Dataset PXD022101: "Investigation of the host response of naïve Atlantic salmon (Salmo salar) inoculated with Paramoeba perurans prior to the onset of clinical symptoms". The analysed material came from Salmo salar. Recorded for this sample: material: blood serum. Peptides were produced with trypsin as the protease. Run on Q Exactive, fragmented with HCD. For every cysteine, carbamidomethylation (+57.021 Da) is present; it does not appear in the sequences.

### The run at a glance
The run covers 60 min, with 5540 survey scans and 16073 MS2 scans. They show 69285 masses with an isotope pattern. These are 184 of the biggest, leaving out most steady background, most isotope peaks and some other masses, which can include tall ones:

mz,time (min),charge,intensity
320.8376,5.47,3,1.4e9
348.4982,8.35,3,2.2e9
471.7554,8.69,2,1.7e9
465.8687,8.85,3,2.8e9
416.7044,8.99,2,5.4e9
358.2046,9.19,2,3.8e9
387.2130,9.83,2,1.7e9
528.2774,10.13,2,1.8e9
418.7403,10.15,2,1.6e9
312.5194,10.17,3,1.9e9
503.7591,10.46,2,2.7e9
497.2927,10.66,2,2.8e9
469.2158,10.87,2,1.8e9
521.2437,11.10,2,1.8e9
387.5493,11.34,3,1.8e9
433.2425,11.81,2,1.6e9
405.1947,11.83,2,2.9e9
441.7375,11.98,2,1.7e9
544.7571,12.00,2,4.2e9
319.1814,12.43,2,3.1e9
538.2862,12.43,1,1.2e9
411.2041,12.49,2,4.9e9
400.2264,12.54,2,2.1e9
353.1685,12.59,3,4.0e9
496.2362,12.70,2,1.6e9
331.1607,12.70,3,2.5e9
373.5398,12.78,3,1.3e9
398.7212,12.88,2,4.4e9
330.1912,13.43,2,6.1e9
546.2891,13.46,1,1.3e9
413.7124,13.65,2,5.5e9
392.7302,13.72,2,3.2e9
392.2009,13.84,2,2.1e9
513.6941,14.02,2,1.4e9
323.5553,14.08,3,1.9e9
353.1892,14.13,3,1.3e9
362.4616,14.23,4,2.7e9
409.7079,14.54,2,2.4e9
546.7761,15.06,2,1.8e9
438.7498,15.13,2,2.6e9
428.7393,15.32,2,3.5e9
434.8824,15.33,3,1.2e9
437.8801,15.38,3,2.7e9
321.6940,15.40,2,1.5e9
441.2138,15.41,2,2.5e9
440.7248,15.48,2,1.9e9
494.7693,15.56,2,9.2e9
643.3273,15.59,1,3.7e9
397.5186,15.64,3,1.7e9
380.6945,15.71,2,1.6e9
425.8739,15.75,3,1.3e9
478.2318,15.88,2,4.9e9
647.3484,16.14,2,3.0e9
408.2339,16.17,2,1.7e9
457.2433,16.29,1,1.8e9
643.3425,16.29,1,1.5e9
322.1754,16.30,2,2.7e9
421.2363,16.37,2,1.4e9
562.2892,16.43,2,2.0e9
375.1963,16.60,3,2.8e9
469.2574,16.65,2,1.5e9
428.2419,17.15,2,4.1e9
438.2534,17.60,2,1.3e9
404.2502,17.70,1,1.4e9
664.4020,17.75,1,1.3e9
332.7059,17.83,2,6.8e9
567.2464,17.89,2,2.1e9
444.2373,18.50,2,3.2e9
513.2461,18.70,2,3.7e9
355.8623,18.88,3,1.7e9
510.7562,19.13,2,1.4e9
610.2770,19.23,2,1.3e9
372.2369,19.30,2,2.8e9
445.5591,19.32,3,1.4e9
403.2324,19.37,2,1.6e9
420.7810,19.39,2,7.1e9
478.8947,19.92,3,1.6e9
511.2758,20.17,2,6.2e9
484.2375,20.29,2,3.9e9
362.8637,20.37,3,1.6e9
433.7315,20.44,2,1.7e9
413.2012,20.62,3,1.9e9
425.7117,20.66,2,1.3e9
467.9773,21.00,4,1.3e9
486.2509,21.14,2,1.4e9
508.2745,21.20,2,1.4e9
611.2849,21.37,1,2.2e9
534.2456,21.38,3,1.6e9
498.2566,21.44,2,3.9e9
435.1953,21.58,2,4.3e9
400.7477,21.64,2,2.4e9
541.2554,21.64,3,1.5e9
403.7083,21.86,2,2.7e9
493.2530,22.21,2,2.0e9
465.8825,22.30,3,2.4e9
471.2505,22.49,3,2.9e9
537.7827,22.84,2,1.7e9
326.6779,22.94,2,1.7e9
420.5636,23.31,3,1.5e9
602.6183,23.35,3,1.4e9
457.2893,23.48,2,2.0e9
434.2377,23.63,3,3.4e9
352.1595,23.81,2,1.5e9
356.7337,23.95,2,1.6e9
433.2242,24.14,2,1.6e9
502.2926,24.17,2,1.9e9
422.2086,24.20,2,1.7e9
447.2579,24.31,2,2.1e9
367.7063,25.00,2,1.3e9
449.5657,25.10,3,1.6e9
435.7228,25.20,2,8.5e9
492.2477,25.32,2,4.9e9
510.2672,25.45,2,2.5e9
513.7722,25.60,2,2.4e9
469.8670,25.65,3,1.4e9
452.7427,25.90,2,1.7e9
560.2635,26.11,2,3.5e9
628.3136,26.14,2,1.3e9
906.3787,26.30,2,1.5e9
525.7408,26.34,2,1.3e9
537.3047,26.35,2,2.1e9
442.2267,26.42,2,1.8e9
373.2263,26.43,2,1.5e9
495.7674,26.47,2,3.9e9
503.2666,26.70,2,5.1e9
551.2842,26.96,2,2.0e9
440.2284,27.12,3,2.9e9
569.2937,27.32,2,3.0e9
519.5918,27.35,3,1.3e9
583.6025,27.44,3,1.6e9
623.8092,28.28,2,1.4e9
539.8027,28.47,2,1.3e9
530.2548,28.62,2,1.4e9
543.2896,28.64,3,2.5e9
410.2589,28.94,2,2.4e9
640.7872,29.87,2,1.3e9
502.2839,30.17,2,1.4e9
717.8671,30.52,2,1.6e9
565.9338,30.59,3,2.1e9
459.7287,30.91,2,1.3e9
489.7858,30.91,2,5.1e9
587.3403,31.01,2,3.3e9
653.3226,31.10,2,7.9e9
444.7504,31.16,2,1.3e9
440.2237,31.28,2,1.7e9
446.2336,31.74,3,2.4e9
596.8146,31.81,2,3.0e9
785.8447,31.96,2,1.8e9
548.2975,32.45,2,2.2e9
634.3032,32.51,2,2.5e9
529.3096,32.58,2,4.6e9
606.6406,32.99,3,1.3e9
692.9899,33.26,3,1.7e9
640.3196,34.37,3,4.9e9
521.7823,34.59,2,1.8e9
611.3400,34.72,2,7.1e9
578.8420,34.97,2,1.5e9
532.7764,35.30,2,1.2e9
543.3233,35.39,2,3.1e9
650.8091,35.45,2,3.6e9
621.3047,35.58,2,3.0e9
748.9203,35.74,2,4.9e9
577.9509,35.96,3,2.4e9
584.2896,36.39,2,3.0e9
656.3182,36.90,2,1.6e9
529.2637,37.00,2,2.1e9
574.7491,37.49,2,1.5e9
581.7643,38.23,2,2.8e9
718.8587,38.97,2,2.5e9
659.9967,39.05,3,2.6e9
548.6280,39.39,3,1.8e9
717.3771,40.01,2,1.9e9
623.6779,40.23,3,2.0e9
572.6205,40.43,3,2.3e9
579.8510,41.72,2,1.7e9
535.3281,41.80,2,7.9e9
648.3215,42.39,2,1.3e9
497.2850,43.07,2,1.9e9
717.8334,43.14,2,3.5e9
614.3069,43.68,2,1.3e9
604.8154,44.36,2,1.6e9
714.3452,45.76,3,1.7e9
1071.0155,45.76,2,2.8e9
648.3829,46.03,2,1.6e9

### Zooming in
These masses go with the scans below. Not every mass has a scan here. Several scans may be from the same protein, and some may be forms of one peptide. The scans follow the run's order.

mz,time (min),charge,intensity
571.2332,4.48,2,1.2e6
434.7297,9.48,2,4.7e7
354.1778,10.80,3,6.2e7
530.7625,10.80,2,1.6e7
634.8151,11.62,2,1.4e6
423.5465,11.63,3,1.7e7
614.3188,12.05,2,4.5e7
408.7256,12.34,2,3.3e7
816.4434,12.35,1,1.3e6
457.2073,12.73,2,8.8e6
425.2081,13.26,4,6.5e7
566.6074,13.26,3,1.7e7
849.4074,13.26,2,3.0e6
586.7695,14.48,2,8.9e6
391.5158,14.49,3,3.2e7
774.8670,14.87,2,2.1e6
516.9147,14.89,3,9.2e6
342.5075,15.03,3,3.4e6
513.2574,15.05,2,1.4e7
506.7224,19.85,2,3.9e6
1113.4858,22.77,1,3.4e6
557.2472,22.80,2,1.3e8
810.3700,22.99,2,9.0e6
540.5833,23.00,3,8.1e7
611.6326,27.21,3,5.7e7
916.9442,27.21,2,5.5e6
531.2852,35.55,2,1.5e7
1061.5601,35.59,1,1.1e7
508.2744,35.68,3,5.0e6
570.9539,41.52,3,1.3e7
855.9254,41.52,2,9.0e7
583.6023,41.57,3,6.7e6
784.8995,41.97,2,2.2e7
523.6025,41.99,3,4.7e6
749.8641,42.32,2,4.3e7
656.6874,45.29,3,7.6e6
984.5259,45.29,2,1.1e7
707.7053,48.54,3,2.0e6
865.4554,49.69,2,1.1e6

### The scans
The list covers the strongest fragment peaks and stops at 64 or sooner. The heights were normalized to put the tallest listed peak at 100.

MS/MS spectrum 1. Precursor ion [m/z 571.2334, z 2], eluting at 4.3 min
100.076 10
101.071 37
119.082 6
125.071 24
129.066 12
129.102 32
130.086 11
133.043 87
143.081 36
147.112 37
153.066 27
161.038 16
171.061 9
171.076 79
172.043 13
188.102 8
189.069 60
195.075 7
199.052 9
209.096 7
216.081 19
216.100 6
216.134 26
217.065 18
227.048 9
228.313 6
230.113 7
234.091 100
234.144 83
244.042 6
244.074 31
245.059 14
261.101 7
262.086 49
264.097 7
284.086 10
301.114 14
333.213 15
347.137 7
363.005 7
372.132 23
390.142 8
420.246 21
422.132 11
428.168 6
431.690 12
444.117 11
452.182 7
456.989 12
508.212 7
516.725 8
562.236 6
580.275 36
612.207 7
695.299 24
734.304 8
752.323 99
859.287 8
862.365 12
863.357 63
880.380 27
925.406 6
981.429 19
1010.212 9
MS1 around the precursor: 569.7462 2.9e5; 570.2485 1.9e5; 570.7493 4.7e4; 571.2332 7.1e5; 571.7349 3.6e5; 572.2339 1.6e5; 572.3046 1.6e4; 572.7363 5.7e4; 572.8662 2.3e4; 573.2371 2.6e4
Peaks accounted for: 147.11 (y1), 234.14 (y2), 333.21 (y3), 420.25 (y4), 580.28 (y5), 695.30 (y6), 752.32 (y7), 880.38 (y8), 981.43 (y9), 262.09 (b2), 390.14 (b3), 129.10 (y1-H2O), 130.09 (y1-NH3), 216.13 (y2-H2O), 862.37 (y8-H2O), 863.36 (y8-NH3), 431.69 (y8-H2O^2+), 244.07 (b2-H2O), 372.13 (b3-H2O), 133.04 (a1), 234.09 (a2), 230.11 (internal TQ), 301.11 (internal QGD), 347.14 (internal CSV), 101.07 (immonium Q)
Putative peptide: CTQGDCSVSK - 0.99
Protein: Venom factor isoform X1 (LOC106592053, A0ABM3DZ83)

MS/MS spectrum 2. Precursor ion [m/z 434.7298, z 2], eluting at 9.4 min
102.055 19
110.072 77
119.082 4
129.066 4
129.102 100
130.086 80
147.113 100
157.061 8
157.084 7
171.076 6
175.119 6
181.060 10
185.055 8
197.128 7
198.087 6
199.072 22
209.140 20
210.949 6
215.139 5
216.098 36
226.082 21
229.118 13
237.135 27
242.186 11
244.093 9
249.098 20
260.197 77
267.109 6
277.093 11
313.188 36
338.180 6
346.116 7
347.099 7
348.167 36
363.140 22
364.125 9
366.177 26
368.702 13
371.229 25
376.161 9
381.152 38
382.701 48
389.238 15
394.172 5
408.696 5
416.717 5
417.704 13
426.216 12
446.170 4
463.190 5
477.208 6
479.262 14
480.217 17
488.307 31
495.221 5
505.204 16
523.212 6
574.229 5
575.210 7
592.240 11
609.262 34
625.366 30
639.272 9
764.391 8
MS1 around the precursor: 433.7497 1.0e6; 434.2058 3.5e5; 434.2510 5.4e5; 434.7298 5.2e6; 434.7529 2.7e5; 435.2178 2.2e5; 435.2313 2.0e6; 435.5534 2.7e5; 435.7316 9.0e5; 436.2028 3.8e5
Peaks accounted for: 147.11 (y1), 260.20 (y2), 389.24 (y3), 488.31 (y4), 625.37 (y5), 313.19 (y5^2+), 244.09 (b2), 381.15 (b3), 480.22 (b4), 609.26 (b5), 129.10 (y1-H2O), 130.09 (y1-NH3), 242.19 (y2-H2O), 371.23 (y3-H2O), 368.70 (y6-H2O^2+), 226.08 (b2-H2O), 363.14 (b3-H2O), 364.13 (b3-NH3), 463.19 (b4-NH3), 592.24 (b5-NH3), 216.10 (a2), 426.22 (precursor-NH3^2+), 209.14 (internal HV-CO), 229.12 (internal VE), 237.14 (internal HV), 249.10 (internal EH-H2O), 267.11 (internal EH), 348.17 (internal EHV-H2O), 366.18 (internal EHV), 479.26 (internal HVEI), 495.22 (internal EHVE), 102.06 (immonium E), 110.07 (immonium H)
Putative peptide: NEHVEIK - 0.98
Protein: Venom factor isoform X1 (LOC106592053, A0ABM3DZ83)

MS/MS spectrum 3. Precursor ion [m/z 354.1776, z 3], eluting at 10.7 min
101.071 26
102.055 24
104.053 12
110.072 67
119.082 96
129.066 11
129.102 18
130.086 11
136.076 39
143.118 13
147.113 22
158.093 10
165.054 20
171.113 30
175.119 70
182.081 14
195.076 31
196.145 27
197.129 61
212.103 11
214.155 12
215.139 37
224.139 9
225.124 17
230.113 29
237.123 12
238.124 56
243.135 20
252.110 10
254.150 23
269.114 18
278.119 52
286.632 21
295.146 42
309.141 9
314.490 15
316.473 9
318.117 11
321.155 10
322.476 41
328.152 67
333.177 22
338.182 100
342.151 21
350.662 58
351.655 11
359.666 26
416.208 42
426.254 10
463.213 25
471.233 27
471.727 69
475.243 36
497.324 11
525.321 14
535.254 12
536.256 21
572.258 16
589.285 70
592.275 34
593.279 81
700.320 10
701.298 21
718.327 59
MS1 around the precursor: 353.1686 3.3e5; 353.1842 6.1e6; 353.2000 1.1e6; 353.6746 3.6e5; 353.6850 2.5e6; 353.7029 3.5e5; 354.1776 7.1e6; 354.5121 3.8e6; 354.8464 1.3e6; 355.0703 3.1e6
Peaks accounted for: 175.12 (y1), 338.18 (y2), 475.24 (y3), 238.12 (y3^2+), 589.29 (y4), 295.15 (y4^2+), 718.33 (y5), 359.67 (y5^2+), 416.21 (y6^2+), 230.11 (b2), 158.09 (y1-NH3), 321.16 (y2-NH3), 572.26 (y4-NH3), 286.63 (y4-NH3^2+), 700.32 (y5-H2O), 701.30 (y5-NH3), 350.66 (y5-H2O^2+), 471.23 (y7-H2O^2+), 471.73 (y7-NH3^2+), 212.10 (b2-H2O), 215.14 (internal LE-CO), 225.12 (internal LE-H2O), 243.14 (internal LE), 252.11 (internal NH), 101.07 (immonium Q), 102.06 (immonium E), 110.07 (immonium H), 136.08 (immonium Y)
Putative peptide: TQLENHYR - 0.99
Protein: Venom factor isoform X1 (LOC106592053, A0ABM3DZ83)

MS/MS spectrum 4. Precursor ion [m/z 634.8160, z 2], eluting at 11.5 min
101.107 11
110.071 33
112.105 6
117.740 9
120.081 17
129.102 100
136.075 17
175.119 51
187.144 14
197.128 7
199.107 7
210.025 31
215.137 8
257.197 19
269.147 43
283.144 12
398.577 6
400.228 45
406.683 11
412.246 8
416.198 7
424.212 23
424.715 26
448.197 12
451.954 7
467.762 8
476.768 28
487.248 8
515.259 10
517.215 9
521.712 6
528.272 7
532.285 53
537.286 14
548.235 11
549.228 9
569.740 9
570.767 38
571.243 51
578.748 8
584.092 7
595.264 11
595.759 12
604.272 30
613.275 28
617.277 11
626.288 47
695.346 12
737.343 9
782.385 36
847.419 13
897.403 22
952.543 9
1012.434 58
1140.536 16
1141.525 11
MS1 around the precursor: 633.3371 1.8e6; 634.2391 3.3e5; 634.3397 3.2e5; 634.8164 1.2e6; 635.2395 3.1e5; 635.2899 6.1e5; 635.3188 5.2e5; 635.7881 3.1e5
Peaks accounted for: 175.12 (y1), 532.29 (y4), 695.35 (y5), 782.39 (y6), 897.40 (y7), 1012.43 (y8), 1140.54 (y9), 570.77 (y9^2+), 257.20 (b2), 487.25 (b4), 737.34 (b6), 515.26 (y4-NH3), 101.11 (a1), 136.08 (immonium Y)
Putative peptide: KKDDSYPPYR - 0.99
Protein: Venom factor isoform X1 (LOC106592053, A0ABM3DZ83)

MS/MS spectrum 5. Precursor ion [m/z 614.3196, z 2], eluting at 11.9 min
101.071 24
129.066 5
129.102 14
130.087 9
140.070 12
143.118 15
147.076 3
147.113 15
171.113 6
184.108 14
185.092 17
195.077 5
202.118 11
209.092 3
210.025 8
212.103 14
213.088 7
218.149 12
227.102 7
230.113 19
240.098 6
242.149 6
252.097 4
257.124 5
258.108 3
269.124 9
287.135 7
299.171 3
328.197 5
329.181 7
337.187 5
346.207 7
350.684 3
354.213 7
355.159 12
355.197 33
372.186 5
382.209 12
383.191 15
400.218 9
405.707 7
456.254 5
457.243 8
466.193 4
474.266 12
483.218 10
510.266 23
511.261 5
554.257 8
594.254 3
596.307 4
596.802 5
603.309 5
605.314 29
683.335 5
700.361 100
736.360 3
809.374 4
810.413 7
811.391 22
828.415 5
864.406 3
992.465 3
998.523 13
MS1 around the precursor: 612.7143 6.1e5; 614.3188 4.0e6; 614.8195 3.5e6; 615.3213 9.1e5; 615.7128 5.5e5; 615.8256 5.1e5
Peaks accounted for: 147.11 (y1), 218.15 (y2), 346.21 (y3), 474.27 (y4), 603.31 (y5), 700.36 (y6), 350.68 (y6^2+), 828.42 (y7), 998.52 (y9), 230.11 (b2), 287.14 (b3), 400.22 (b4), 129.10 (y1-H2O), 130.09 (y1-NH3), 328.20 (y3-H2O), 329.18 (y3-NH3), 456.25 (y4-H2O), 457.24 (y4-NH3), 683.34 (y6-NH3), 810.41 (y7-H2O), 811.39 (y7-NH3), 405.71 (y7-H2O^2+), 212.10 (b2-H2O), 213.09 (b2-NH3), 269.12 (b3-H2O), 382.21 (b4-H2O), 383.19 (b4-NH3), 510.27 (b5-H2O), 736.36 (b7-H2O), 101.07 (a1), 202.12 (a2), 605.31 (precursor-H2O^2+), 143.12 (internal GL-CO), 171.11 (internal GL), 209.09 (internal PE-H2O), 227.10 (internal PE), 240.10 (internal EQ-H2O), 242.15 (internal LQ), 257.12 (internal QQ), 258.11 (internal EQ), 299.17 (internal GLQ), 355.16 (internal QPE), 483.22 (internal QPEQ), 554.26 (internal PEQQA)
Putative peptide: QTGLQPEQQAK - 0.99
Protein: Venom factor isoform X1 (LOC106592053, A0ABM3DZ83)

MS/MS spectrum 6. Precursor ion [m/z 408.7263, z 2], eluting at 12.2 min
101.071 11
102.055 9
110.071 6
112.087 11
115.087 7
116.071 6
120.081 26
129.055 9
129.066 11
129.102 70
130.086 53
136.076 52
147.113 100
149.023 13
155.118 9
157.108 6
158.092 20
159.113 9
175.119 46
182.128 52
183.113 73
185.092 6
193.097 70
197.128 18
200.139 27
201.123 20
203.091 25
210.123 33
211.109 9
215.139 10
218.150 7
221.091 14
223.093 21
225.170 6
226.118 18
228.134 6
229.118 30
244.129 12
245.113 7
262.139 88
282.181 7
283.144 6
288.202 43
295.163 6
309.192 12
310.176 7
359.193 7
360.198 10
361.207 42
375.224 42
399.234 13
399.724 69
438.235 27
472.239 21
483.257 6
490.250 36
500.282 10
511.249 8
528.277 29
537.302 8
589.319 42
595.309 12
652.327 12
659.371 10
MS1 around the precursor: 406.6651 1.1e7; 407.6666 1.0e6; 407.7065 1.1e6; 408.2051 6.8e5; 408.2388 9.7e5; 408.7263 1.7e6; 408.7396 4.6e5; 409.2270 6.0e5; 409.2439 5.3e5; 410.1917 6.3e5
Peaks accounted for: 147.11 (y1), 262.14 (y2), 361.21 (y3), 490.25 (y4), 589.32 (y5), 295.16 (y5^2+), 228.13 (b2), 129.10 (y1-H2O), 130.09 (y1-NH3), 244.13 (y2-H2O), 245.11 (y2-NH3), 472.24 (y4-H2O), 210.12 (b2-H2O), 211.11 (b2-NH3), 309.19 (b3-H2O), 310.18 (b3-NH3), 438.24 (b4-H2O), 537.30 (b5-H2O), 652.33 (b6-H2O), 101.07 (a1), 200.14 (a2), 399.72 (precursor-H2O^2+), 201.12 (internal VE-CO), 229.12 (internal VE), 102.06 (immonium E)
Putative peptide: QVVEVDK - 0.99
Protein: Venom factor isoform X1 (LOC106592053, A0ABM3DZ83)

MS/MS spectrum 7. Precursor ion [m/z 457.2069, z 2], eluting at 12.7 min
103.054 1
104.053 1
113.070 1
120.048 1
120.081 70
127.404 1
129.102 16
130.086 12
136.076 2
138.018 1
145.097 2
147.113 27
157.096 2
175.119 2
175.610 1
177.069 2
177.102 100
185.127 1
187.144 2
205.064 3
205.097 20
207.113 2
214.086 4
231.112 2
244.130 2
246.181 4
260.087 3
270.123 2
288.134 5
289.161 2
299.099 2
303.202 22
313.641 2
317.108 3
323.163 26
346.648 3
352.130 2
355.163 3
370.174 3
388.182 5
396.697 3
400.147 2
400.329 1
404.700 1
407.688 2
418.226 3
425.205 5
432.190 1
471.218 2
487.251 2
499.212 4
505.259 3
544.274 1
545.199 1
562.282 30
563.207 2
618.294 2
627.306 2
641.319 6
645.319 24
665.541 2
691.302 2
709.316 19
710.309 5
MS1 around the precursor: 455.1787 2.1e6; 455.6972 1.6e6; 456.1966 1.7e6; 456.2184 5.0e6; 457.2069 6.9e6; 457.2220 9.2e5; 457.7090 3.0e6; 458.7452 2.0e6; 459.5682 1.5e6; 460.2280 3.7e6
Peaks accounted for: 147.11 (y1), 246.18 (y2), 303.20 (y3), 418.23 (y4), 505.26 (y5), 562.28 (y6), 709.32 (y7), 355.16 (y7^2+), 205.10 (b2), 352.13 (b3), 129.10 (y1-H2O), 130.09 (y1-NH3), 487.25 (y5-H2O), 244.13 (y5-H2O^2+), 544.27 (y6-H2O), 645.32 (y7-CH4SO), 691.30 (y7-H2O), 323.16 (y7-CH4SO^2+), 346.65 (y7-NH3^2+), 288.13 (b3-CH4SO), 432.19 (b5-CH4SO), 177.10 (a2), 425.21 (precursor-CH4SO^2+), 157.10 (internal GV), 177.07 (internal M[Oxidation]G-CO), 205.06 (internal M[Oxidation]G), 260.09 (internal GSD), 317.11 (internal GSDG), 104.05 (immonium M), 120.08 (immonium F)
Putative peptide: GFM[Oxidation]GSDGVK - 0.99
Protein: Venom factor isoform X1 (LOC106592053, A0ABM3DZ83)

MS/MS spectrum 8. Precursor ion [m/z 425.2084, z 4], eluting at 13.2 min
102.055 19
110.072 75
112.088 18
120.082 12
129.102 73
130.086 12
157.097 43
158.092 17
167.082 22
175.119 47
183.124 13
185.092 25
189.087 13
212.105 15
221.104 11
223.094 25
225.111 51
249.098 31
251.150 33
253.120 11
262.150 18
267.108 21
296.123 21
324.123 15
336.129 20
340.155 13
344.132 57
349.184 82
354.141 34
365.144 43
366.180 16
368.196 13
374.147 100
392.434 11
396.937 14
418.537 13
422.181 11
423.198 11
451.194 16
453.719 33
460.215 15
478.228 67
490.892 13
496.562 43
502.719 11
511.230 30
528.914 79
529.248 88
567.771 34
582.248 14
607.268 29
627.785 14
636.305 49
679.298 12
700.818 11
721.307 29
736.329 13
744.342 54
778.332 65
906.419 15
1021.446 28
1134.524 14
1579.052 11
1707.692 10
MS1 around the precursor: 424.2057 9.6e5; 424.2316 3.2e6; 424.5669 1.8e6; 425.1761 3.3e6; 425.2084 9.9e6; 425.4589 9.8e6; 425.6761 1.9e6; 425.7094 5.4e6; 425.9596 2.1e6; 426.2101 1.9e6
Peaks accounted for: 175.12 (y1), 262.15 (y2), 349.18 (y3), 478.23 (y4), 607.27 (y5), 721.31 (y6), 778.33 (y7), 906.42 (y8), 453.72 (y8^2+), 1021.45 (y9), 511.23 (y9^2+), 1134.52 (y10), 567.77 (y10^2+), 636.31 (y11^2+), 700.82 (y12^2+), 744.34 (y13^2+), 496.56 (y13^3+), 528.91 (y14^3+), 396.94 (y14^4+), 158.09 (y1-NH3), 460.22 (y4-H2O), 502.72 (y9-NH3^2+), 627.79 (y11-NH3^2+), 157.10 (internal PS-CO), 167.08 (internal PS-H2O), 185.09 (internal PS), 249.10 (internal EH-H2O), 251.15 (internal HL), 267.11 (internal EH), 336.13 (internal SEH-H2O), 354.14 (internal SEH), 366.18 (internal HLD), 451.19 (internal PSEH), 102.06 (immonium E), 110.07 (immonium H), 112.09 (immonium R-NH3), 529.25 (y14^3+ isotope)
Putative peptide: LPSEHLDKGNEESSR - 0.99
Protein: Venom factor isoform X1 (LOC106592053, A0ABM3DZ83)

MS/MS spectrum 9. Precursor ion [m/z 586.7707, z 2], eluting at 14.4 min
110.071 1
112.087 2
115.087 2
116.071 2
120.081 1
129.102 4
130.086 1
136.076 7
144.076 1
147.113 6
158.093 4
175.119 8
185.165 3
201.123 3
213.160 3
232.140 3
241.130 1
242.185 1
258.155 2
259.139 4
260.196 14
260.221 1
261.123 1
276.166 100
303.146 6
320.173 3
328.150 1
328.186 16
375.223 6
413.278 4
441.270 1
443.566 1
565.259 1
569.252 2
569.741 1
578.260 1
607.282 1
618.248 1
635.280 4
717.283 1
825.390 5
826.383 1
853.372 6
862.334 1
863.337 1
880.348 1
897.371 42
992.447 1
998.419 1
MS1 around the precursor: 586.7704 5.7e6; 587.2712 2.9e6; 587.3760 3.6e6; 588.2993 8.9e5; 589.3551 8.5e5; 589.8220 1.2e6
Peaks accounted for: 175.12 (y1), 276.17 (y2), 853.37 (y7), 320.17 (b2), 635.28 (b5), 897.37 (b7), 998.42 (b8), 158.09 (y1-NH3), 258.16 (y2-H2O), 259.14 (y2-NH3), 261.12 (y4-NH3^2+), 992.45 (y8-NH3), 303.15 (b2-NH3), 618.25 (b5-NH3), 880.35 (b7-NH3), 607.28 (a5), 578.26 (precursor-NH3^2+), 112.09 (immonium R-NH3), 120.08 (immonium F), 136.08 (immonium Y)
Putative peptide: YRGEEFDTR - 0.99
Protein: Venom factor isoform X1 (LOC106592053, A0ABM3DZ83)

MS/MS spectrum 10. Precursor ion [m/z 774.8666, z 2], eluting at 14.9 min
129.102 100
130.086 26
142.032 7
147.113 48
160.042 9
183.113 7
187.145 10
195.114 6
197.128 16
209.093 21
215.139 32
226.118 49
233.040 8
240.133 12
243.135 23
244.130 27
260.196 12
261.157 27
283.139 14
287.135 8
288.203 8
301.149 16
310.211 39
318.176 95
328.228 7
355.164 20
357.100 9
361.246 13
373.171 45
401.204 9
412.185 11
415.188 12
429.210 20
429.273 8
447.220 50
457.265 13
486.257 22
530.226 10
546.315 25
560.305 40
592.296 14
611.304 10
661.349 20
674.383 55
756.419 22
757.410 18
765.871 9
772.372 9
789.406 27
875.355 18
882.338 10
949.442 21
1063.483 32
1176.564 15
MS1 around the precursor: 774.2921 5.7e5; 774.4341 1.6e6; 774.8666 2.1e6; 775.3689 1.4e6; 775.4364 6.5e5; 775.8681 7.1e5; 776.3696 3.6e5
Peaks accounted for: 147.11 (y1), 260.20 (y2), 361.25 (y3), 546.32 (y5), 674.38 (y7), 789.41 (y8), 949.44 (y9), 1063.48 (y10), 1176.56 (y11), 244.13 (b2), 373.17 (b3), 486.26 (b4), 875.36 (b7), 129.10 (y1-H2O), 130.09 (y1-NH3), 772.37 (y8-NH3), 226.12 (b2-H2O), 355.16 (b3-H2O), 765.87 (precursor-H2O^2+), 287.14 (internal GQT)
Putative peptide: DKELNCN[Deamidated]GAGQTIK - 0.99
Protein: Venom factor isoform X1 (LOC106592053, A0ABM3DZ83)

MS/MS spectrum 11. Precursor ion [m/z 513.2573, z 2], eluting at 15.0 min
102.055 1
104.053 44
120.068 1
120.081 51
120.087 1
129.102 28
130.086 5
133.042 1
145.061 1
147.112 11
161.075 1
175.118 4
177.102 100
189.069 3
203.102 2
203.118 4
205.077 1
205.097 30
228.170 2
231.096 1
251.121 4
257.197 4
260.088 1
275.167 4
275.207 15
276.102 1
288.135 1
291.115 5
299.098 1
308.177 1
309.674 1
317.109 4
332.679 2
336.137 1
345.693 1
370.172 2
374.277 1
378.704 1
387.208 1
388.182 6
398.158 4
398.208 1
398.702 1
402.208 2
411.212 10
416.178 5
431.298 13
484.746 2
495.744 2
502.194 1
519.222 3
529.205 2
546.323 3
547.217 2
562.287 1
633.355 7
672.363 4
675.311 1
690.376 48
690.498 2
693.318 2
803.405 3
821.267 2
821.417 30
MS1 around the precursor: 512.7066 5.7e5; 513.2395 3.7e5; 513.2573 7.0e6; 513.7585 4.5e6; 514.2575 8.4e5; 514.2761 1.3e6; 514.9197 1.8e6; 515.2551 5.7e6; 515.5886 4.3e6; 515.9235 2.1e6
Compared with scan 7, the neutral mass is about 112.10 Da heavier. Shared peaks include that scan's b2 and y1. Shifted by that mass, divided by the ion's charge: that scan's y7 to 821.42 (y8 here), y7^2+ to 411.21 (y8^2+ here).
Peaks accounted for: 147.11 (y1), 275.21 (y2), 374.28 (y3), 431.30 (y4), 546.32 (y5), 633.36 (y6), 690.38 (y7), 345.69 (y7^2+), 821.42 (y8), 411.21 (y8^2+), 484.75 (y9^2+), 205.10 (b2), 336.14 (b3), 129.10 (y1-H2O), 130.09 (y1-NH3), 257.20 (y2-H2O), 308.18 (y6-H2O^2+), 672.36 (y7-H2O), 803.41 (y8-H2O), 402.21 (y8-H2O^2+), 177.10 (a2), 145.06 (internal GS), 161.08 (internal MG-CO), 189.07 (internal MG), 228.17 (internal VK), 260.09 (internal GSD), 276.10 (internal MGS), 317.11 (internal GSDG), 104.05 (immonium M), 120.08 (immonium F)
Putative peptide: GFMGSDGVKK - 0.99
Protein: Venom factor isoform X1 (LOC106592053, A0ABM3DZ83)

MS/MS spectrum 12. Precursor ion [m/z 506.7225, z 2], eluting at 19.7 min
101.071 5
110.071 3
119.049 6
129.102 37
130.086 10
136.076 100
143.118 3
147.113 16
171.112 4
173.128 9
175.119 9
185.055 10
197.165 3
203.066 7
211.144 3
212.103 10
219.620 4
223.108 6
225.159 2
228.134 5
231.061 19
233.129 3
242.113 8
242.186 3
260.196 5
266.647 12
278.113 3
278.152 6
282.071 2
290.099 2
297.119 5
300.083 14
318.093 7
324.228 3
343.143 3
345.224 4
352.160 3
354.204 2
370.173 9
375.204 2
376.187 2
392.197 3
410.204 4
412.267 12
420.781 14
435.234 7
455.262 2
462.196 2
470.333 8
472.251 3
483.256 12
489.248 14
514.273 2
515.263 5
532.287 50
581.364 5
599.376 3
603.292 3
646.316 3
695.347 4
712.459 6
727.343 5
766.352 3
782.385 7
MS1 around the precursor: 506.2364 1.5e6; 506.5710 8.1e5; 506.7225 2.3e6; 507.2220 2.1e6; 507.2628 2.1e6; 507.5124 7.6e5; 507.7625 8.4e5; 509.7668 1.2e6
Relative to scan 4, this peptide measures about 256.19 Da lighter. Recurring here: that scan's y1, y4, y5 and y6. Shifted by that mass: that scan's b4 to 231.06 (b2 here).
Peaks accounted for: 175.12 (y1), 435.23 (y3), 532.29 (y4), 266.65 (y4^2+), 695.35 (y5), 782.39 (y6), 231.06 (b2), 318.09 (b3), 514.27 (y4-H2O), 515.26 (y4-NH3), 300.08 (b3-H2O), 203.07 (a2), 290.10 (a3), 136.08 (immonium Y)
Putative peptide: DDSYPPYR - 0.99
Protein: Venom factor isoform X1 (LOC106592053, A0ABM3DZ83)

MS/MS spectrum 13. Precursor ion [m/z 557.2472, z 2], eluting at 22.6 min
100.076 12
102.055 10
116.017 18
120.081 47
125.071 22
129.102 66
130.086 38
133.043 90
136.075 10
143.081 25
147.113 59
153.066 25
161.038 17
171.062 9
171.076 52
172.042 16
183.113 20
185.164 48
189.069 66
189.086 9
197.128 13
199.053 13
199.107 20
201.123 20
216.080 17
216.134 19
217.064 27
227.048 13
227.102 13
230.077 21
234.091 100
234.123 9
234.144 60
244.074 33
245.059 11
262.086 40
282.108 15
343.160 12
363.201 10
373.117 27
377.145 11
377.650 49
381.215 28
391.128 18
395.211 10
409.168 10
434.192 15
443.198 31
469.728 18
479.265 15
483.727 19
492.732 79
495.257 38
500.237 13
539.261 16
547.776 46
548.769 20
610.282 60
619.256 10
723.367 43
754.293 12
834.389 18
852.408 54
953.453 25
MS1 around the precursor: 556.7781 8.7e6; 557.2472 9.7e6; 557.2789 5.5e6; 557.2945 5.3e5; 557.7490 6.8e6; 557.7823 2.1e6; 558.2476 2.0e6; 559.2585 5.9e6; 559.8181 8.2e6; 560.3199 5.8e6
Peaks accounted for: 147.11 (y1), 234.14 (y2), 381.22 (y3), 495.26 (y4), 610.28 (y5), 723.37 (y6), 852.41 (y7), 953.45 (y8), 262.09 (b2), 391.13 (b3), 129.10 (y1-H2O), 130.09 (y1-NH3), 216.13 (y2-H2O), 363.20 (y3-H2O), 244.07 (b2-H2O), 373.12 (b3-H2O), 133.04 (a1), 234.09 (a2), 230.08 (internal DN), 343.16 (internal LDN), 377.15 (internal DNF), 102.06 (immonium E), 120.08 (immonium F)
Putative peptide: CTELDNFSK - 0.99
Protein: Venom factor isoform X1 (LOC106592053, A0ABM3DZ83)

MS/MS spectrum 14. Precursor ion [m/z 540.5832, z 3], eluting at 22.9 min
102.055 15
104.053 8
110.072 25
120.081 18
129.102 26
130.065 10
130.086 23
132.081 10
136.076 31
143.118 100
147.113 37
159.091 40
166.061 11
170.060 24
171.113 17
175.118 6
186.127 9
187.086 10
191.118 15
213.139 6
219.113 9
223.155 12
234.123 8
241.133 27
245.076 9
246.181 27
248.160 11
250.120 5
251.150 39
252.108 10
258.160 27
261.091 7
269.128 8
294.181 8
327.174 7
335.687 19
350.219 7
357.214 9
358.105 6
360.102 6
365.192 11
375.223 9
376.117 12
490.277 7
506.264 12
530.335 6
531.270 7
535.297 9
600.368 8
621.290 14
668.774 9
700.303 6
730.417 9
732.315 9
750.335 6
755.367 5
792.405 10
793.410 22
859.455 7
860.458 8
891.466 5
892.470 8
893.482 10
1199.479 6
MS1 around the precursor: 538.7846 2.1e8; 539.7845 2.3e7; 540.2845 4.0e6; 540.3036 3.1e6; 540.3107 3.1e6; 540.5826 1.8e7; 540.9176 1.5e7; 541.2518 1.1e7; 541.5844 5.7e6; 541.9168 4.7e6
Peaks accounted for: 147.11 (y1), 246.18 (y2), 375.22 (y3), 506.26 (y4), 621.29 (y5), 750.34 (y6), 1199.48 (y10), 668.77 (y11^2+), 171.11 (b2), 535.30 (b5), 129.10 (y1-H2O), 130.09 (y1-NH3), 357.21 (y3-H2O), 732.32 (y6-H2O), 143.12 (a2), 350.22 (internal VLH), 358.11 (internal EDM-H2O), 360.10 (internal DED), 365.19 (internal LHN), 376.12 (internal EDM), 102.06 (immonium E), 104.05 (immonium M), 110.07 (immonium H), 136.08 (immonium Y)
Putative peptide: AVLHNYGDEDMEVK - 0.99
Protein: Venom factor isoform X1 (LOC106592053, A0ABM3DZ83)

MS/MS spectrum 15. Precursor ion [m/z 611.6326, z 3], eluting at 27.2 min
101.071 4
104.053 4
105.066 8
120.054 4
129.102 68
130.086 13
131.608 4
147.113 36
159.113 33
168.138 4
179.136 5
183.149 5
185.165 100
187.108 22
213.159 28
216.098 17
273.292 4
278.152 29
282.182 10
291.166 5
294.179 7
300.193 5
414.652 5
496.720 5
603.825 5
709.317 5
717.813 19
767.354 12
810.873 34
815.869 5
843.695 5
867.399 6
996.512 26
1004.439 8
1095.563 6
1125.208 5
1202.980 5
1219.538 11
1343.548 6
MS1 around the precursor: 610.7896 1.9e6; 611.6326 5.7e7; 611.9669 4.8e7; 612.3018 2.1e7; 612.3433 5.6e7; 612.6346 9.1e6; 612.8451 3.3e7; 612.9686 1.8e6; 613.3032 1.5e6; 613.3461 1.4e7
Peaks accounted for: 147.11 (y1), 278.15 (y2), 1004.44 (y7), 1219.54 (y9), 717.81 (y11^2+), 767.35 (y12^2+), 810.87 (y13^2+), 867.40 (y14^2+), 213.16 (b2), 300.19 (b3), 129.10 (y1-H2O), 130.09 (y1-NH3), 709.32 (y11-NH3^2+), 282.18 (b3-H2O), 185.17 (a2), 159.11 (internal SV-CO), 187.11 (internal SV), 216.10 (internal SQ), 101.07 (immonium Q), 104.05 (immonium M)
Putative peptide: VLSVSQSQYDRYEMK - 0.99
Protein: Venom factor isoform X1 (LOC106592053, A0ABM3DZ83)

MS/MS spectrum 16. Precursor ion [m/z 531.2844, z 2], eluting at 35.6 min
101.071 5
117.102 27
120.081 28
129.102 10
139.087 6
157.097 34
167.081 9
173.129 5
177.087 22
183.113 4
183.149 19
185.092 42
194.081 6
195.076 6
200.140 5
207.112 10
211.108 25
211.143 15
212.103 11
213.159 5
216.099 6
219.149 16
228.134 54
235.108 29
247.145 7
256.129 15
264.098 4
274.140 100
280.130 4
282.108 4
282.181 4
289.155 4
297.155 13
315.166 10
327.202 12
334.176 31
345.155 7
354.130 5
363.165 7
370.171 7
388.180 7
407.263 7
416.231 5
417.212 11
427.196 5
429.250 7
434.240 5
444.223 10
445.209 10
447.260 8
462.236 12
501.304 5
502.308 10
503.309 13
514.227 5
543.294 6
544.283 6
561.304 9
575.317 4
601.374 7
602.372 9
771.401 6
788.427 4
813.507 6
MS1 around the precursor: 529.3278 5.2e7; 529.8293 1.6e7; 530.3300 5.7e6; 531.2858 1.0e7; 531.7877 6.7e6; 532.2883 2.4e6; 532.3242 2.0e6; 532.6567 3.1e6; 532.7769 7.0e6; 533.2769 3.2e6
Peaks accounted for: 177.09 (y2), 274.14 (y3), 388.18 (y4), 228.13 (b2), 315.17 (b3), 462.24 (b4), 561.30 (b5), 788.43 (b7), 256.13 (y3-H2O), 370.17 (y4-H2O), 211.11 (b2-NH3), 297.16 (b3-H2O), 444.22 (b4-H2O), 445.21 (b4-NH3), 543.29 (b5-H2O), 771.40 (b7-NH3), 200.14 (a2), 434.24 (a4), 157.10 (internal PS-CO), 167.08 (internal PS-H2O), 185.09 (internal PS), 207.11 (internal SF-CO), 212.10 (internal NP), 213.16 (internal VL), 216.10 (internal QS), 219.15 (internal FV-CO), 235.11 (internal SF), 247.15 (internal FV), 327.20 (internal VLN), 334.18 (internal SFV), 345.16 (internal QSF-H2O), 363.17 (internal QSF), 447.26 (internal SFVL), 101.07 (immonium Q), 120.08 (immonium F)
Putative peptide: VQSFVLNPSA - 0.99
Protein: Venom factor isoform X1 (LOC106592053, A0ABM3DZ83)

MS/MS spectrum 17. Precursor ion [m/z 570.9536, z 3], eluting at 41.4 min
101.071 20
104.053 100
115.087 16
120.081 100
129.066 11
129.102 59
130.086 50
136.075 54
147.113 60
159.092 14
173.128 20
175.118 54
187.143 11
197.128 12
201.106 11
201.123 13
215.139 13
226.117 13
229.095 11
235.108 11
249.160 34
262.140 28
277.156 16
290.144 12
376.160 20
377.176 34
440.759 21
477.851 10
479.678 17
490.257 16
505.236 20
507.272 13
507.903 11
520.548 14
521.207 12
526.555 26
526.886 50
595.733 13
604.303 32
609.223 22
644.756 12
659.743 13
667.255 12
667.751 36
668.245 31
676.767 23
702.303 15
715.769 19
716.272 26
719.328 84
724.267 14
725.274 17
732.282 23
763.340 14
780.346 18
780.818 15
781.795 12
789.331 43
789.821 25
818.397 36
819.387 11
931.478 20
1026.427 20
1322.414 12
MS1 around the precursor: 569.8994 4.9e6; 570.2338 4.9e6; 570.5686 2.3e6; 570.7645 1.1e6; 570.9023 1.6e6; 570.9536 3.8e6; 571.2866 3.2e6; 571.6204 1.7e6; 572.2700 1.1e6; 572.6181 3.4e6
Peaks accounted for: 175.12 (y1), 290.14 (y2), 377.18 (y3), 490.26 (y4), 604.30 (y5), 719.33 (y6), 818.40 (y7), 931.48 (y8), 277.16 (b2), 505.24 (b4), 702.30 (y6-NH3), 763.34 (b6-NH3), 249.16 (a2), 376.16 (internal NNF), 101.07 (immonium Q), 120.08 (immonium F), 136.08 (immonium Y)
Putative peptide: YINNFQIVDNLSDR - 0.99
Protein: Venom factor isoform X1 (LOC106592053, A0ABM3DZ83)

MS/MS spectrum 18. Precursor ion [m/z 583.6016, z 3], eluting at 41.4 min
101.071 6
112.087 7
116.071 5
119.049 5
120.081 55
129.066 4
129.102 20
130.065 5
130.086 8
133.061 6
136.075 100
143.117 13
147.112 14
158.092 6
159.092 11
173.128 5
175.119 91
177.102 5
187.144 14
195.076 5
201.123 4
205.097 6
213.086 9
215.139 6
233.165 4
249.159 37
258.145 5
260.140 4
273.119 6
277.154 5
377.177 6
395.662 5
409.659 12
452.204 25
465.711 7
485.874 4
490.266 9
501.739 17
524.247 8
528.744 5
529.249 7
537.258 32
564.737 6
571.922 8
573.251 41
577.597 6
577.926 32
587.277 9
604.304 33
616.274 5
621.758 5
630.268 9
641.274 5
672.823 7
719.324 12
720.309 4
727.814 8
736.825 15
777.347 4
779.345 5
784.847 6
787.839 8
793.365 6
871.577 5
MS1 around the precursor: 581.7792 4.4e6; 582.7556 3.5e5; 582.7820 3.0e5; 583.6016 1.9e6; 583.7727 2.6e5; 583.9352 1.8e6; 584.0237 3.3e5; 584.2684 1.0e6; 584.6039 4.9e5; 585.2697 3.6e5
Peaks accounted for: 175.12 (y1), 377.18 (y3), 490.27 (y4), 604.30 (y5), 736.83 (y12^2+), 793.37 (y13^2+), 529.25 (y13^3+), 277.15 (b2), 158.09 (y1-NH3), 273.12 (y2-NH3), 587.28 (y5-NH3), 727.81 (y12-H2O^2+), 784.85 (y13-NH3^2+), 249.16 (a2), 577.60 (precursor-H2O^3+), 577.93 (precursor-NH3^3+), 173.13 (internal LS-CO), 201.12 (internal LS), 101.07 (immonium Q), 112.09 (immonium R-NH3), 120.08 (immonium F), 136.08 (immonium Y)
Putative peptide: YINNFQIVDNLSDR and a calcium ion in place of two protons (+37.947 Da), position not fixed by the fragments - 0.40
Protein: Venom factor isoform X1 (LOC106592053, A0ABM3DZ83), if the peptide is right

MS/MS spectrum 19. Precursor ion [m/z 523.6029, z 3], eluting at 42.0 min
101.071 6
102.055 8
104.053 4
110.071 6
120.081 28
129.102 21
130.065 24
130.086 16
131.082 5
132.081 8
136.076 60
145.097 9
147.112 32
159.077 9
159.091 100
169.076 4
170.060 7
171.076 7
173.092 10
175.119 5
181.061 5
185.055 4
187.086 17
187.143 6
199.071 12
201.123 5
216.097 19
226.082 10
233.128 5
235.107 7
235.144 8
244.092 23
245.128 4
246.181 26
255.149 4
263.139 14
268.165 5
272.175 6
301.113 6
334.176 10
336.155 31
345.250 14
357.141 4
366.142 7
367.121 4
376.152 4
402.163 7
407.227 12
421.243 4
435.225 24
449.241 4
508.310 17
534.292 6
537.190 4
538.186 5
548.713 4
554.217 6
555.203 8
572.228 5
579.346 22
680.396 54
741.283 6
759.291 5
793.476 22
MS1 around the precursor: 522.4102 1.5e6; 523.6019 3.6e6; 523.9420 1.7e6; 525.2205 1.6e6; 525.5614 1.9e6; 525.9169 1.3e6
Peaks accounted for: 147.11 (y1), 246.18 (y2), 345.25 (y3), 508.31 (y4), 579.35 (y5), 680.40 (y6), 793.48 (y7), 244.09 (b2), 301.11 (b3), 402.16 (b4), 129.10 (y1-H2O), 130.09 (y1-NH3), 226.08 (b2-H2O), 572.23 (b6-H2O), 759.29 (b7-NH3), 216.10 (a2), 131.08 (internal GT-CO), 145.10 (internal TA-CO), 159.08 (internal GT), 173.09 (internal TA), 235.11 (internal AY), 235.14 (internal YV-CO), 263.14 (internal YV), 334.18 (internal AYV), 336.16 (internal TAY), 435.23 (internal TAYV), 449.24 (internal ITAY), 102.06 (immonium E), 136.08 (immonium Y), 159.09 (immonium W)
Putative peptide: NEGTSTWITAYVVK - 0.99
Protein: Venom factor isoform X1 (LOC106592053, A0ABM3DZ83)

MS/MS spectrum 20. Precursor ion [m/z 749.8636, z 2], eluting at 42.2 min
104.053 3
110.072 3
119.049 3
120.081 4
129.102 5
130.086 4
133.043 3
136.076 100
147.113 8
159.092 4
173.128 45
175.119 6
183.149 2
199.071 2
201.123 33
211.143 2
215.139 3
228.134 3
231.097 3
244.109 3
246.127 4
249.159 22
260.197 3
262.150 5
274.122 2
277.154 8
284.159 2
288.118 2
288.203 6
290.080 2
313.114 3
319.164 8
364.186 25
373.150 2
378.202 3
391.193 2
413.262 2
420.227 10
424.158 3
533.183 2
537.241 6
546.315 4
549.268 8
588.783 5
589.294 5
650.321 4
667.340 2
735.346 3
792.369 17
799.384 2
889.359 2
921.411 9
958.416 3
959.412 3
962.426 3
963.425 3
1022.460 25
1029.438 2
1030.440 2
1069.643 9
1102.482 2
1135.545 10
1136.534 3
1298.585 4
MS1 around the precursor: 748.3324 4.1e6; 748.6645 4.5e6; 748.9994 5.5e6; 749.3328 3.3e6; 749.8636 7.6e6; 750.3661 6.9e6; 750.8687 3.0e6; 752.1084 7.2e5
Peaks accounted for: 147.11 (y1), 260.20 (y2), 420.23 (y3), 549.27 (y4), 735.35 (y5), 792.37 (y6), 921.41 (y7), 1022.46 (y8), 1135.55 (y9), 201.12 (b2), 364.19 (b3), 129.10 (y1-H2O), 130.09 (y1-NH3), 173.13 (a2), 215.14 (internal IT), 231.10 (internal TE), 244.11 (internal GW), 246.13 (internal CI-CO), 249.16 (internal LY-CO), 274.12 (internal CI), 277.15 (internal LY), 288.12 (internal TEG), 290.08 (internal EC), 373.15 (internal EGW), 378.20 (internal YIT), 533.18 (internal GWEC), 133.04 (immonium C(cam)), 136.08 (immonium Y), 159.09 (immonium W)
Putative peptide: SLYITEGWECIK - 0.99
Protein: Venom factor isoform X1 (LOC106592053, A0ABM3DZ83)
Further peaks fit a co-eluting peptide: HGDNILNESYAACMYLESR/3 at m/z 748.33, with 175.12 (y1), 262.15 (y2), 391.19 (y3), 424.16 (b4), 537.24 (b5), 650.32 (b6), 667.34 (y5), 958.42 (y7)

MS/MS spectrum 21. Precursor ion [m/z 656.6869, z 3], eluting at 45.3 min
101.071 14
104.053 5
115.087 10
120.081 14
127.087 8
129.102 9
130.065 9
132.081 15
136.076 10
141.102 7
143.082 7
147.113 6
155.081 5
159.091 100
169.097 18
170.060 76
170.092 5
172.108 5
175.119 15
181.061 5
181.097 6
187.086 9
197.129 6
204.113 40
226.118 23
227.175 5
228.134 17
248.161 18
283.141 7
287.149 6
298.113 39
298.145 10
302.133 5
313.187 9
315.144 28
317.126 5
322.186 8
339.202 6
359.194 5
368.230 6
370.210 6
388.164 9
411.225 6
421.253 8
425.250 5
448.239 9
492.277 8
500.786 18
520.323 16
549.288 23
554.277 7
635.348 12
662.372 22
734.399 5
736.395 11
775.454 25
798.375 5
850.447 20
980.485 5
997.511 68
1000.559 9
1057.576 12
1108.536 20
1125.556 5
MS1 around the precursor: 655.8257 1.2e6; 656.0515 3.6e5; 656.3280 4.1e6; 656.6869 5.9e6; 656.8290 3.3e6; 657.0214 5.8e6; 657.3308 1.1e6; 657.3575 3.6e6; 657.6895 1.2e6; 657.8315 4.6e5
Peaks accounted for: 147.11 (y1), 248.16 (y2), 448.24 (y4), 549.29 (y5), 662.37 (y6), 775.45 (y7), 1000.56 (y9), 500.79 (y9^2+), 1057.58 (y10), 734.40 (y14^2+), 143.08 (b2), 370.21 (b4), 798.38 (b8), 129.10 (y1-H2O), 359.19 (y3-H2O), 492.28 (y9-NH3^2+), 115.09 (a2), 283.14 (internal GPQ), 302.13 (internal TAE), 339.20 (internal PQI), 411.23 (internal PAEL), 101.07 (immonium Q), 104.05 (immonium M)
Putative peptide: AAINMPAELGPQIITAETK - 0.99
Protein: Venom factor isoform X1 (LOC106592053, A0ABM3DZ83)
Further peaks fit a co-eluting peptide: WQFNTDVVFR/2 at m/z 656.33, with 175.12 (y1), 315.14 (b2), 322.19 (y2), 421.25 (y3), 520.32 (y4), 635.35 (y5), 736.40 (y6), 997.51 (y8)

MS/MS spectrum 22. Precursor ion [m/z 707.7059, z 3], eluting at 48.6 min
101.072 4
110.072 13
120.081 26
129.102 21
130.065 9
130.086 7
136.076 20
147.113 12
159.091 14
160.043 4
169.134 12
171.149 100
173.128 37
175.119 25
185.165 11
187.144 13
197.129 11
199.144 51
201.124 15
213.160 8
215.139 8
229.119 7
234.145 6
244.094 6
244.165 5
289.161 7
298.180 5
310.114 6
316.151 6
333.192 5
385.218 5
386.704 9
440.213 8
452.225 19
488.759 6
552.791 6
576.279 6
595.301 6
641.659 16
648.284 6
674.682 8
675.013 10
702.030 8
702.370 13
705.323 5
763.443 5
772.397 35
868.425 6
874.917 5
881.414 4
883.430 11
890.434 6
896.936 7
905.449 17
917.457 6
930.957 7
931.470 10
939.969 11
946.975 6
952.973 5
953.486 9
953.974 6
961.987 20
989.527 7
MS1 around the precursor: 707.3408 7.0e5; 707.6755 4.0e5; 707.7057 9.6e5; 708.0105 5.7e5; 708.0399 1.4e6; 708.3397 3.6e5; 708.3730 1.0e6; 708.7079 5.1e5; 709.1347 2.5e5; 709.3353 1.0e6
Peaks accounted for: 175.12 (y1), 763.44 (y6), 905.45 (y16^2+), 961.99 (y17^2+), 641.66 (y17^3+), 674.68 (y18^3+), 199.14 (b2), 385.22 (y3-NH3), 868.43 (y15-NH3^2+), 896.94 (y16-NH3^2+), 952.97 (y17-H2O^2+), 171.15 (a2), 702.03 (precursor-NH3^3+), 101.07 (immonium Q), 120.08 (immonium F), 675.01 (y18^3+ isotope), 702.37 (precursor-NH3^3+ isotope)
Putative peptide: VVLGSLVPNSQPETFINIR plus a calcium ion in place of two protons (+37.947 Da), site not determined - 0.25
Protein: Venom factor isoform X1 (LOC106592053, A0ABM3DZ83), if the peptide is right

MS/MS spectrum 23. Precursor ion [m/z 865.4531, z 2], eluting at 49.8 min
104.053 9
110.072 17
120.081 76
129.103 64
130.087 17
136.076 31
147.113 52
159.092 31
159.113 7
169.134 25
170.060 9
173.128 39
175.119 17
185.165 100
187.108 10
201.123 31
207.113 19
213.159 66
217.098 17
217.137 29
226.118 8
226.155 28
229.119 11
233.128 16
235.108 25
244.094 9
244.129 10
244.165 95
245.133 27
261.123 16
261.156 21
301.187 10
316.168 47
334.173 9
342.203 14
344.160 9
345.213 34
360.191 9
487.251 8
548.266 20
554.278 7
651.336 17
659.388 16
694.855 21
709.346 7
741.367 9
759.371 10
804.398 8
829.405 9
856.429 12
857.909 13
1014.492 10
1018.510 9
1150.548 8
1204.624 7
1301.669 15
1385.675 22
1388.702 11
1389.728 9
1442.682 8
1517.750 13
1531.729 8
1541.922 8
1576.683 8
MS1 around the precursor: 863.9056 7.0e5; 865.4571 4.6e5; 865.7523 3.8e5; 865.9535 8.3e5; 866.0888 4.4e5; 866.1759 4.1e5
Peaks accounted for: 147.11 (y1), 244.17 (y2), 345.21 (y3), 829.41 (y7), 1204.62 (y10), 1301.67 (y11), 651.34 (y11^2+), 1388.70 (y12), 694.86 (y12^2+), 1517.75 (y13), 759.37 (y13^2+), 213.16 (b2), 342.20 (b3), 129.10 (y1-H2O), 130.09 (y1-NH3), 226.16 (y2-H2O), 185.17 (a2), 173.13 (internal LS-CO), 201.12 (internal LS), 207.11 (internal SF-CO), 217.10 (internal SF-H2O), 229.12 (internal VE), 233.13 (internal PY-CO), 235.11 (internal SF), 261.12 (internal PY), 360.19 (internal PYV), 120.08 (immonium F), 136.08 (immonium Y)
Putative peptide: IVESPYVLSFIDTPK, carrying a sodium ion in place of a proton (+21.982 Da) at an undetermined site - 0.90
Protein: Venom factor isoform X1 (LOC106592053, A0ABM3DZ83)

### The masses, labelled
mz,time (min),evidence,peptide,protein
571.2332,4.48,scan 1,CTQGDCSVSK,Venom factor isoform X1 (A0ABM3DZ83)
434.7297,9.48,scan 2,NEHVEIK,Venom factor isoform X1 (A0ABM3DZ83)
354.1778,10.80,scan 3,TQLENHYR,Venom factor isoform X1 (A0ABM3DZ83)
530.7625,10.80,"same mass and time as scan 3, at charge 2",TQLENHYR,Venom factor isoform X1 (A0ABM3DZ83)
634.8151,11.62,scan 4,KKDDSYPPYR,Venom factor isoform X1 (A0ABM3DZ83)
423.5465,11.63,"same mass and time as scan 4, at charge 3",KKDDSYPPYR,Venom factor isoform X1 (A0ABM3DZ83)
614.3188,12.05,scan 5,QTGLQPEQQAK,Venom factor isoform X1 (A0ABM3DZ83)
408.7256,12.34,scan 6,QVVEVDK,Venom factor isoform X1 (A0ABM3DZ83)
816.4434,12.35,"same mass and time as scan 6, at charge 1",QVVEVDK,Venom factor isoform X1 (A0ABM3DZ83)
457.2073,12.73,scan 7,GFM[Oxidation]GSDGVK,Venom factor isoform X1 (A0ABM3DZ83)
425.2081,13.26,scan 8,LPSEHLDKGNEESSR,Venom factor isoform X1 (A0ABM3DZ83)
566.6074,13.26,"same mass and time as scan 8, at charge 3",LPSEHLDKGNEESSR,Venom factor isoform X1 (A0ABM3DZ83)
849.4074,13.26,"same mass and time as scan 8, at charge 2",LPSEHLDKGNEESSR,Venom factor isoform X1 (A0ABM3DZ83)
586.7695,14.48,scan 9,YRGEEFDTR,Venom factor isoform X1 (A0ABM3DZ83)
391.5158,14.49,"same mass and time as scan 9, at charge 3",YRGEEFDTR,Venom factor isoform X1 (A0ABM3DZ83)
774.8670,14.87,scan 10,DKELNCN[Deamidated]GAGQTIK,Venom factor isoform X1 (A0ABM3DZ83)
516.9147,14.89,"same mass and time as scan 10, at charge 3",DKELNCN[Deamidated]GAGQTIK,Venom factor isoform X1 (A0ABM3DZ83)
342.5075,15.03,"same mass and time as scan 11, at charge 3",GFMGSDGVKK,Venom factor isoform X1 (A0ABM3DZ83)
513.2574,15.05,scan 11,GFMGSDGVKK,Venom factor isoform X1 (A0ABM3DZ83)
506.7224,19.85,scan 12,DDSYPPYR,Venom factor isoform X1 (A0ABM3DZ83)
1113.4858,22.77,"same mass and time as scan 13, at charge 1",CTELDNFSK,Venom factor isoform X1 (A0ABM3DZ83)
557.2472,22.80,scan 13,CTELDNFSK,Venom factor isoform X1 (A0ABM3DZ83)
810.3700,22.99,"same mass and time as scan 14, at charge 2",AVLHNYGDEDMEVK,Venom factor isoform X1 (A0ABM3DZ83)
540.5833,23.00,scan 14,AVLHNYGDEDMEVK,Venom factor isoform X1 (A0ABM3DZ83)
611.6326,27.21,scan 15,VLSVSQSQYDRYEMK,Venom factor isoform X1 (A0ABM3DZ83)
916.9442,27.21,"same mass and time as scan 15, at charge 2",VLSVSQSQYDRYEMK,Venom factor isoform X1 (A0ABM3DZ83)
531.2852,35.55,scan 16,VQSFVLNPSA,Venom factor isoform X1 (A0ABM3DZ83)
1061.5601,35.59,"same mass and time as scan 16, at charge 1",VQSFVLNPSA,Venom factor isoform X1 (A0ABM3DZ83)
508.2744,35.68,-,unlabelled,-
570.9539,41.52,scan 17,YINNFQIVDNLSDR,Venom factor isoform X1 (A0ABM3DZ83)
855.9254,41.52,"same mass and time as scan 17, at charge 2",YINNFQIVDNLSDR,Venom factor isoform X1 (A0ABM3DZ83)
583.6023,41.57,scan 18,"YINNFQIVDNLSDR, carrying a calcium ion in place of two protons (+37.947 Da) at an undetermined site (only a guess)","Venom factor isoform X1 (A0ABM3DZ83), if the peptide is right"
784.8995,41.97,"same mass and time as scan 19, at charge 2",NEGTSTWITAYVVK,Venom factor isoform X1 (A0ABM3DZ83)
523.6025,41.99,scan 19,NEGTSTWITAYVVK,Venom factor isoform X1 (A0ABM3DZ83)
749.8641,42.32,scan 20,SLYITEGWECIK,Venom factor isoform X1 (A0ABM3DZ83)
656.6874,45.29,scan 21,AAINMPAELGPQIITAETK,Venom factor isoform X1 (A0ABM3DZ83)
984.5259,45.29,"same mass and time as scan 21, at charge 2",AAINMPAELGPQIITAETK,Venom factor isoform X1 (A0ABM3DZ83)
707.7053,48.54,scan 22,VVLGSLVPNSQPETFINIR with a calcium ion in place of two protons (+37.947 Da); the site is not settled (only a guess),"Venom factor isoform X1 (A0ABM3DZ83), if the peptide is right"
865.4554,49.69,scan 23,"IVESPYVLSFIDTPK, carrying a sodium ion in place of a proton (+21.982 Da) at an undetermined site",Venom factor isoform X1 (A0ABM3DZ83)

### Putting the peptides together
- Scans 1, 2, 3, 4, 5, 6, 7, 8, 9, 10, 11, 12, 13, 14, 15, 16, 17, 19, 20, 21 and 23: 21 peptides of Venom factor isoform X1 (LOC106592053, A0ABM3DZ83). These scans cover residues 132-146, 387-401, 446-475, 716-723, 748-759, 768-776, 946-966, 1020-1029, 1043-1052, 1060-1066, 1163-1186, 1258-1271, 1534-1547, 1619-1628, 1655-1669 and 1756-1764 of its 1774 residues. Scans 18 and 22 may belong here too.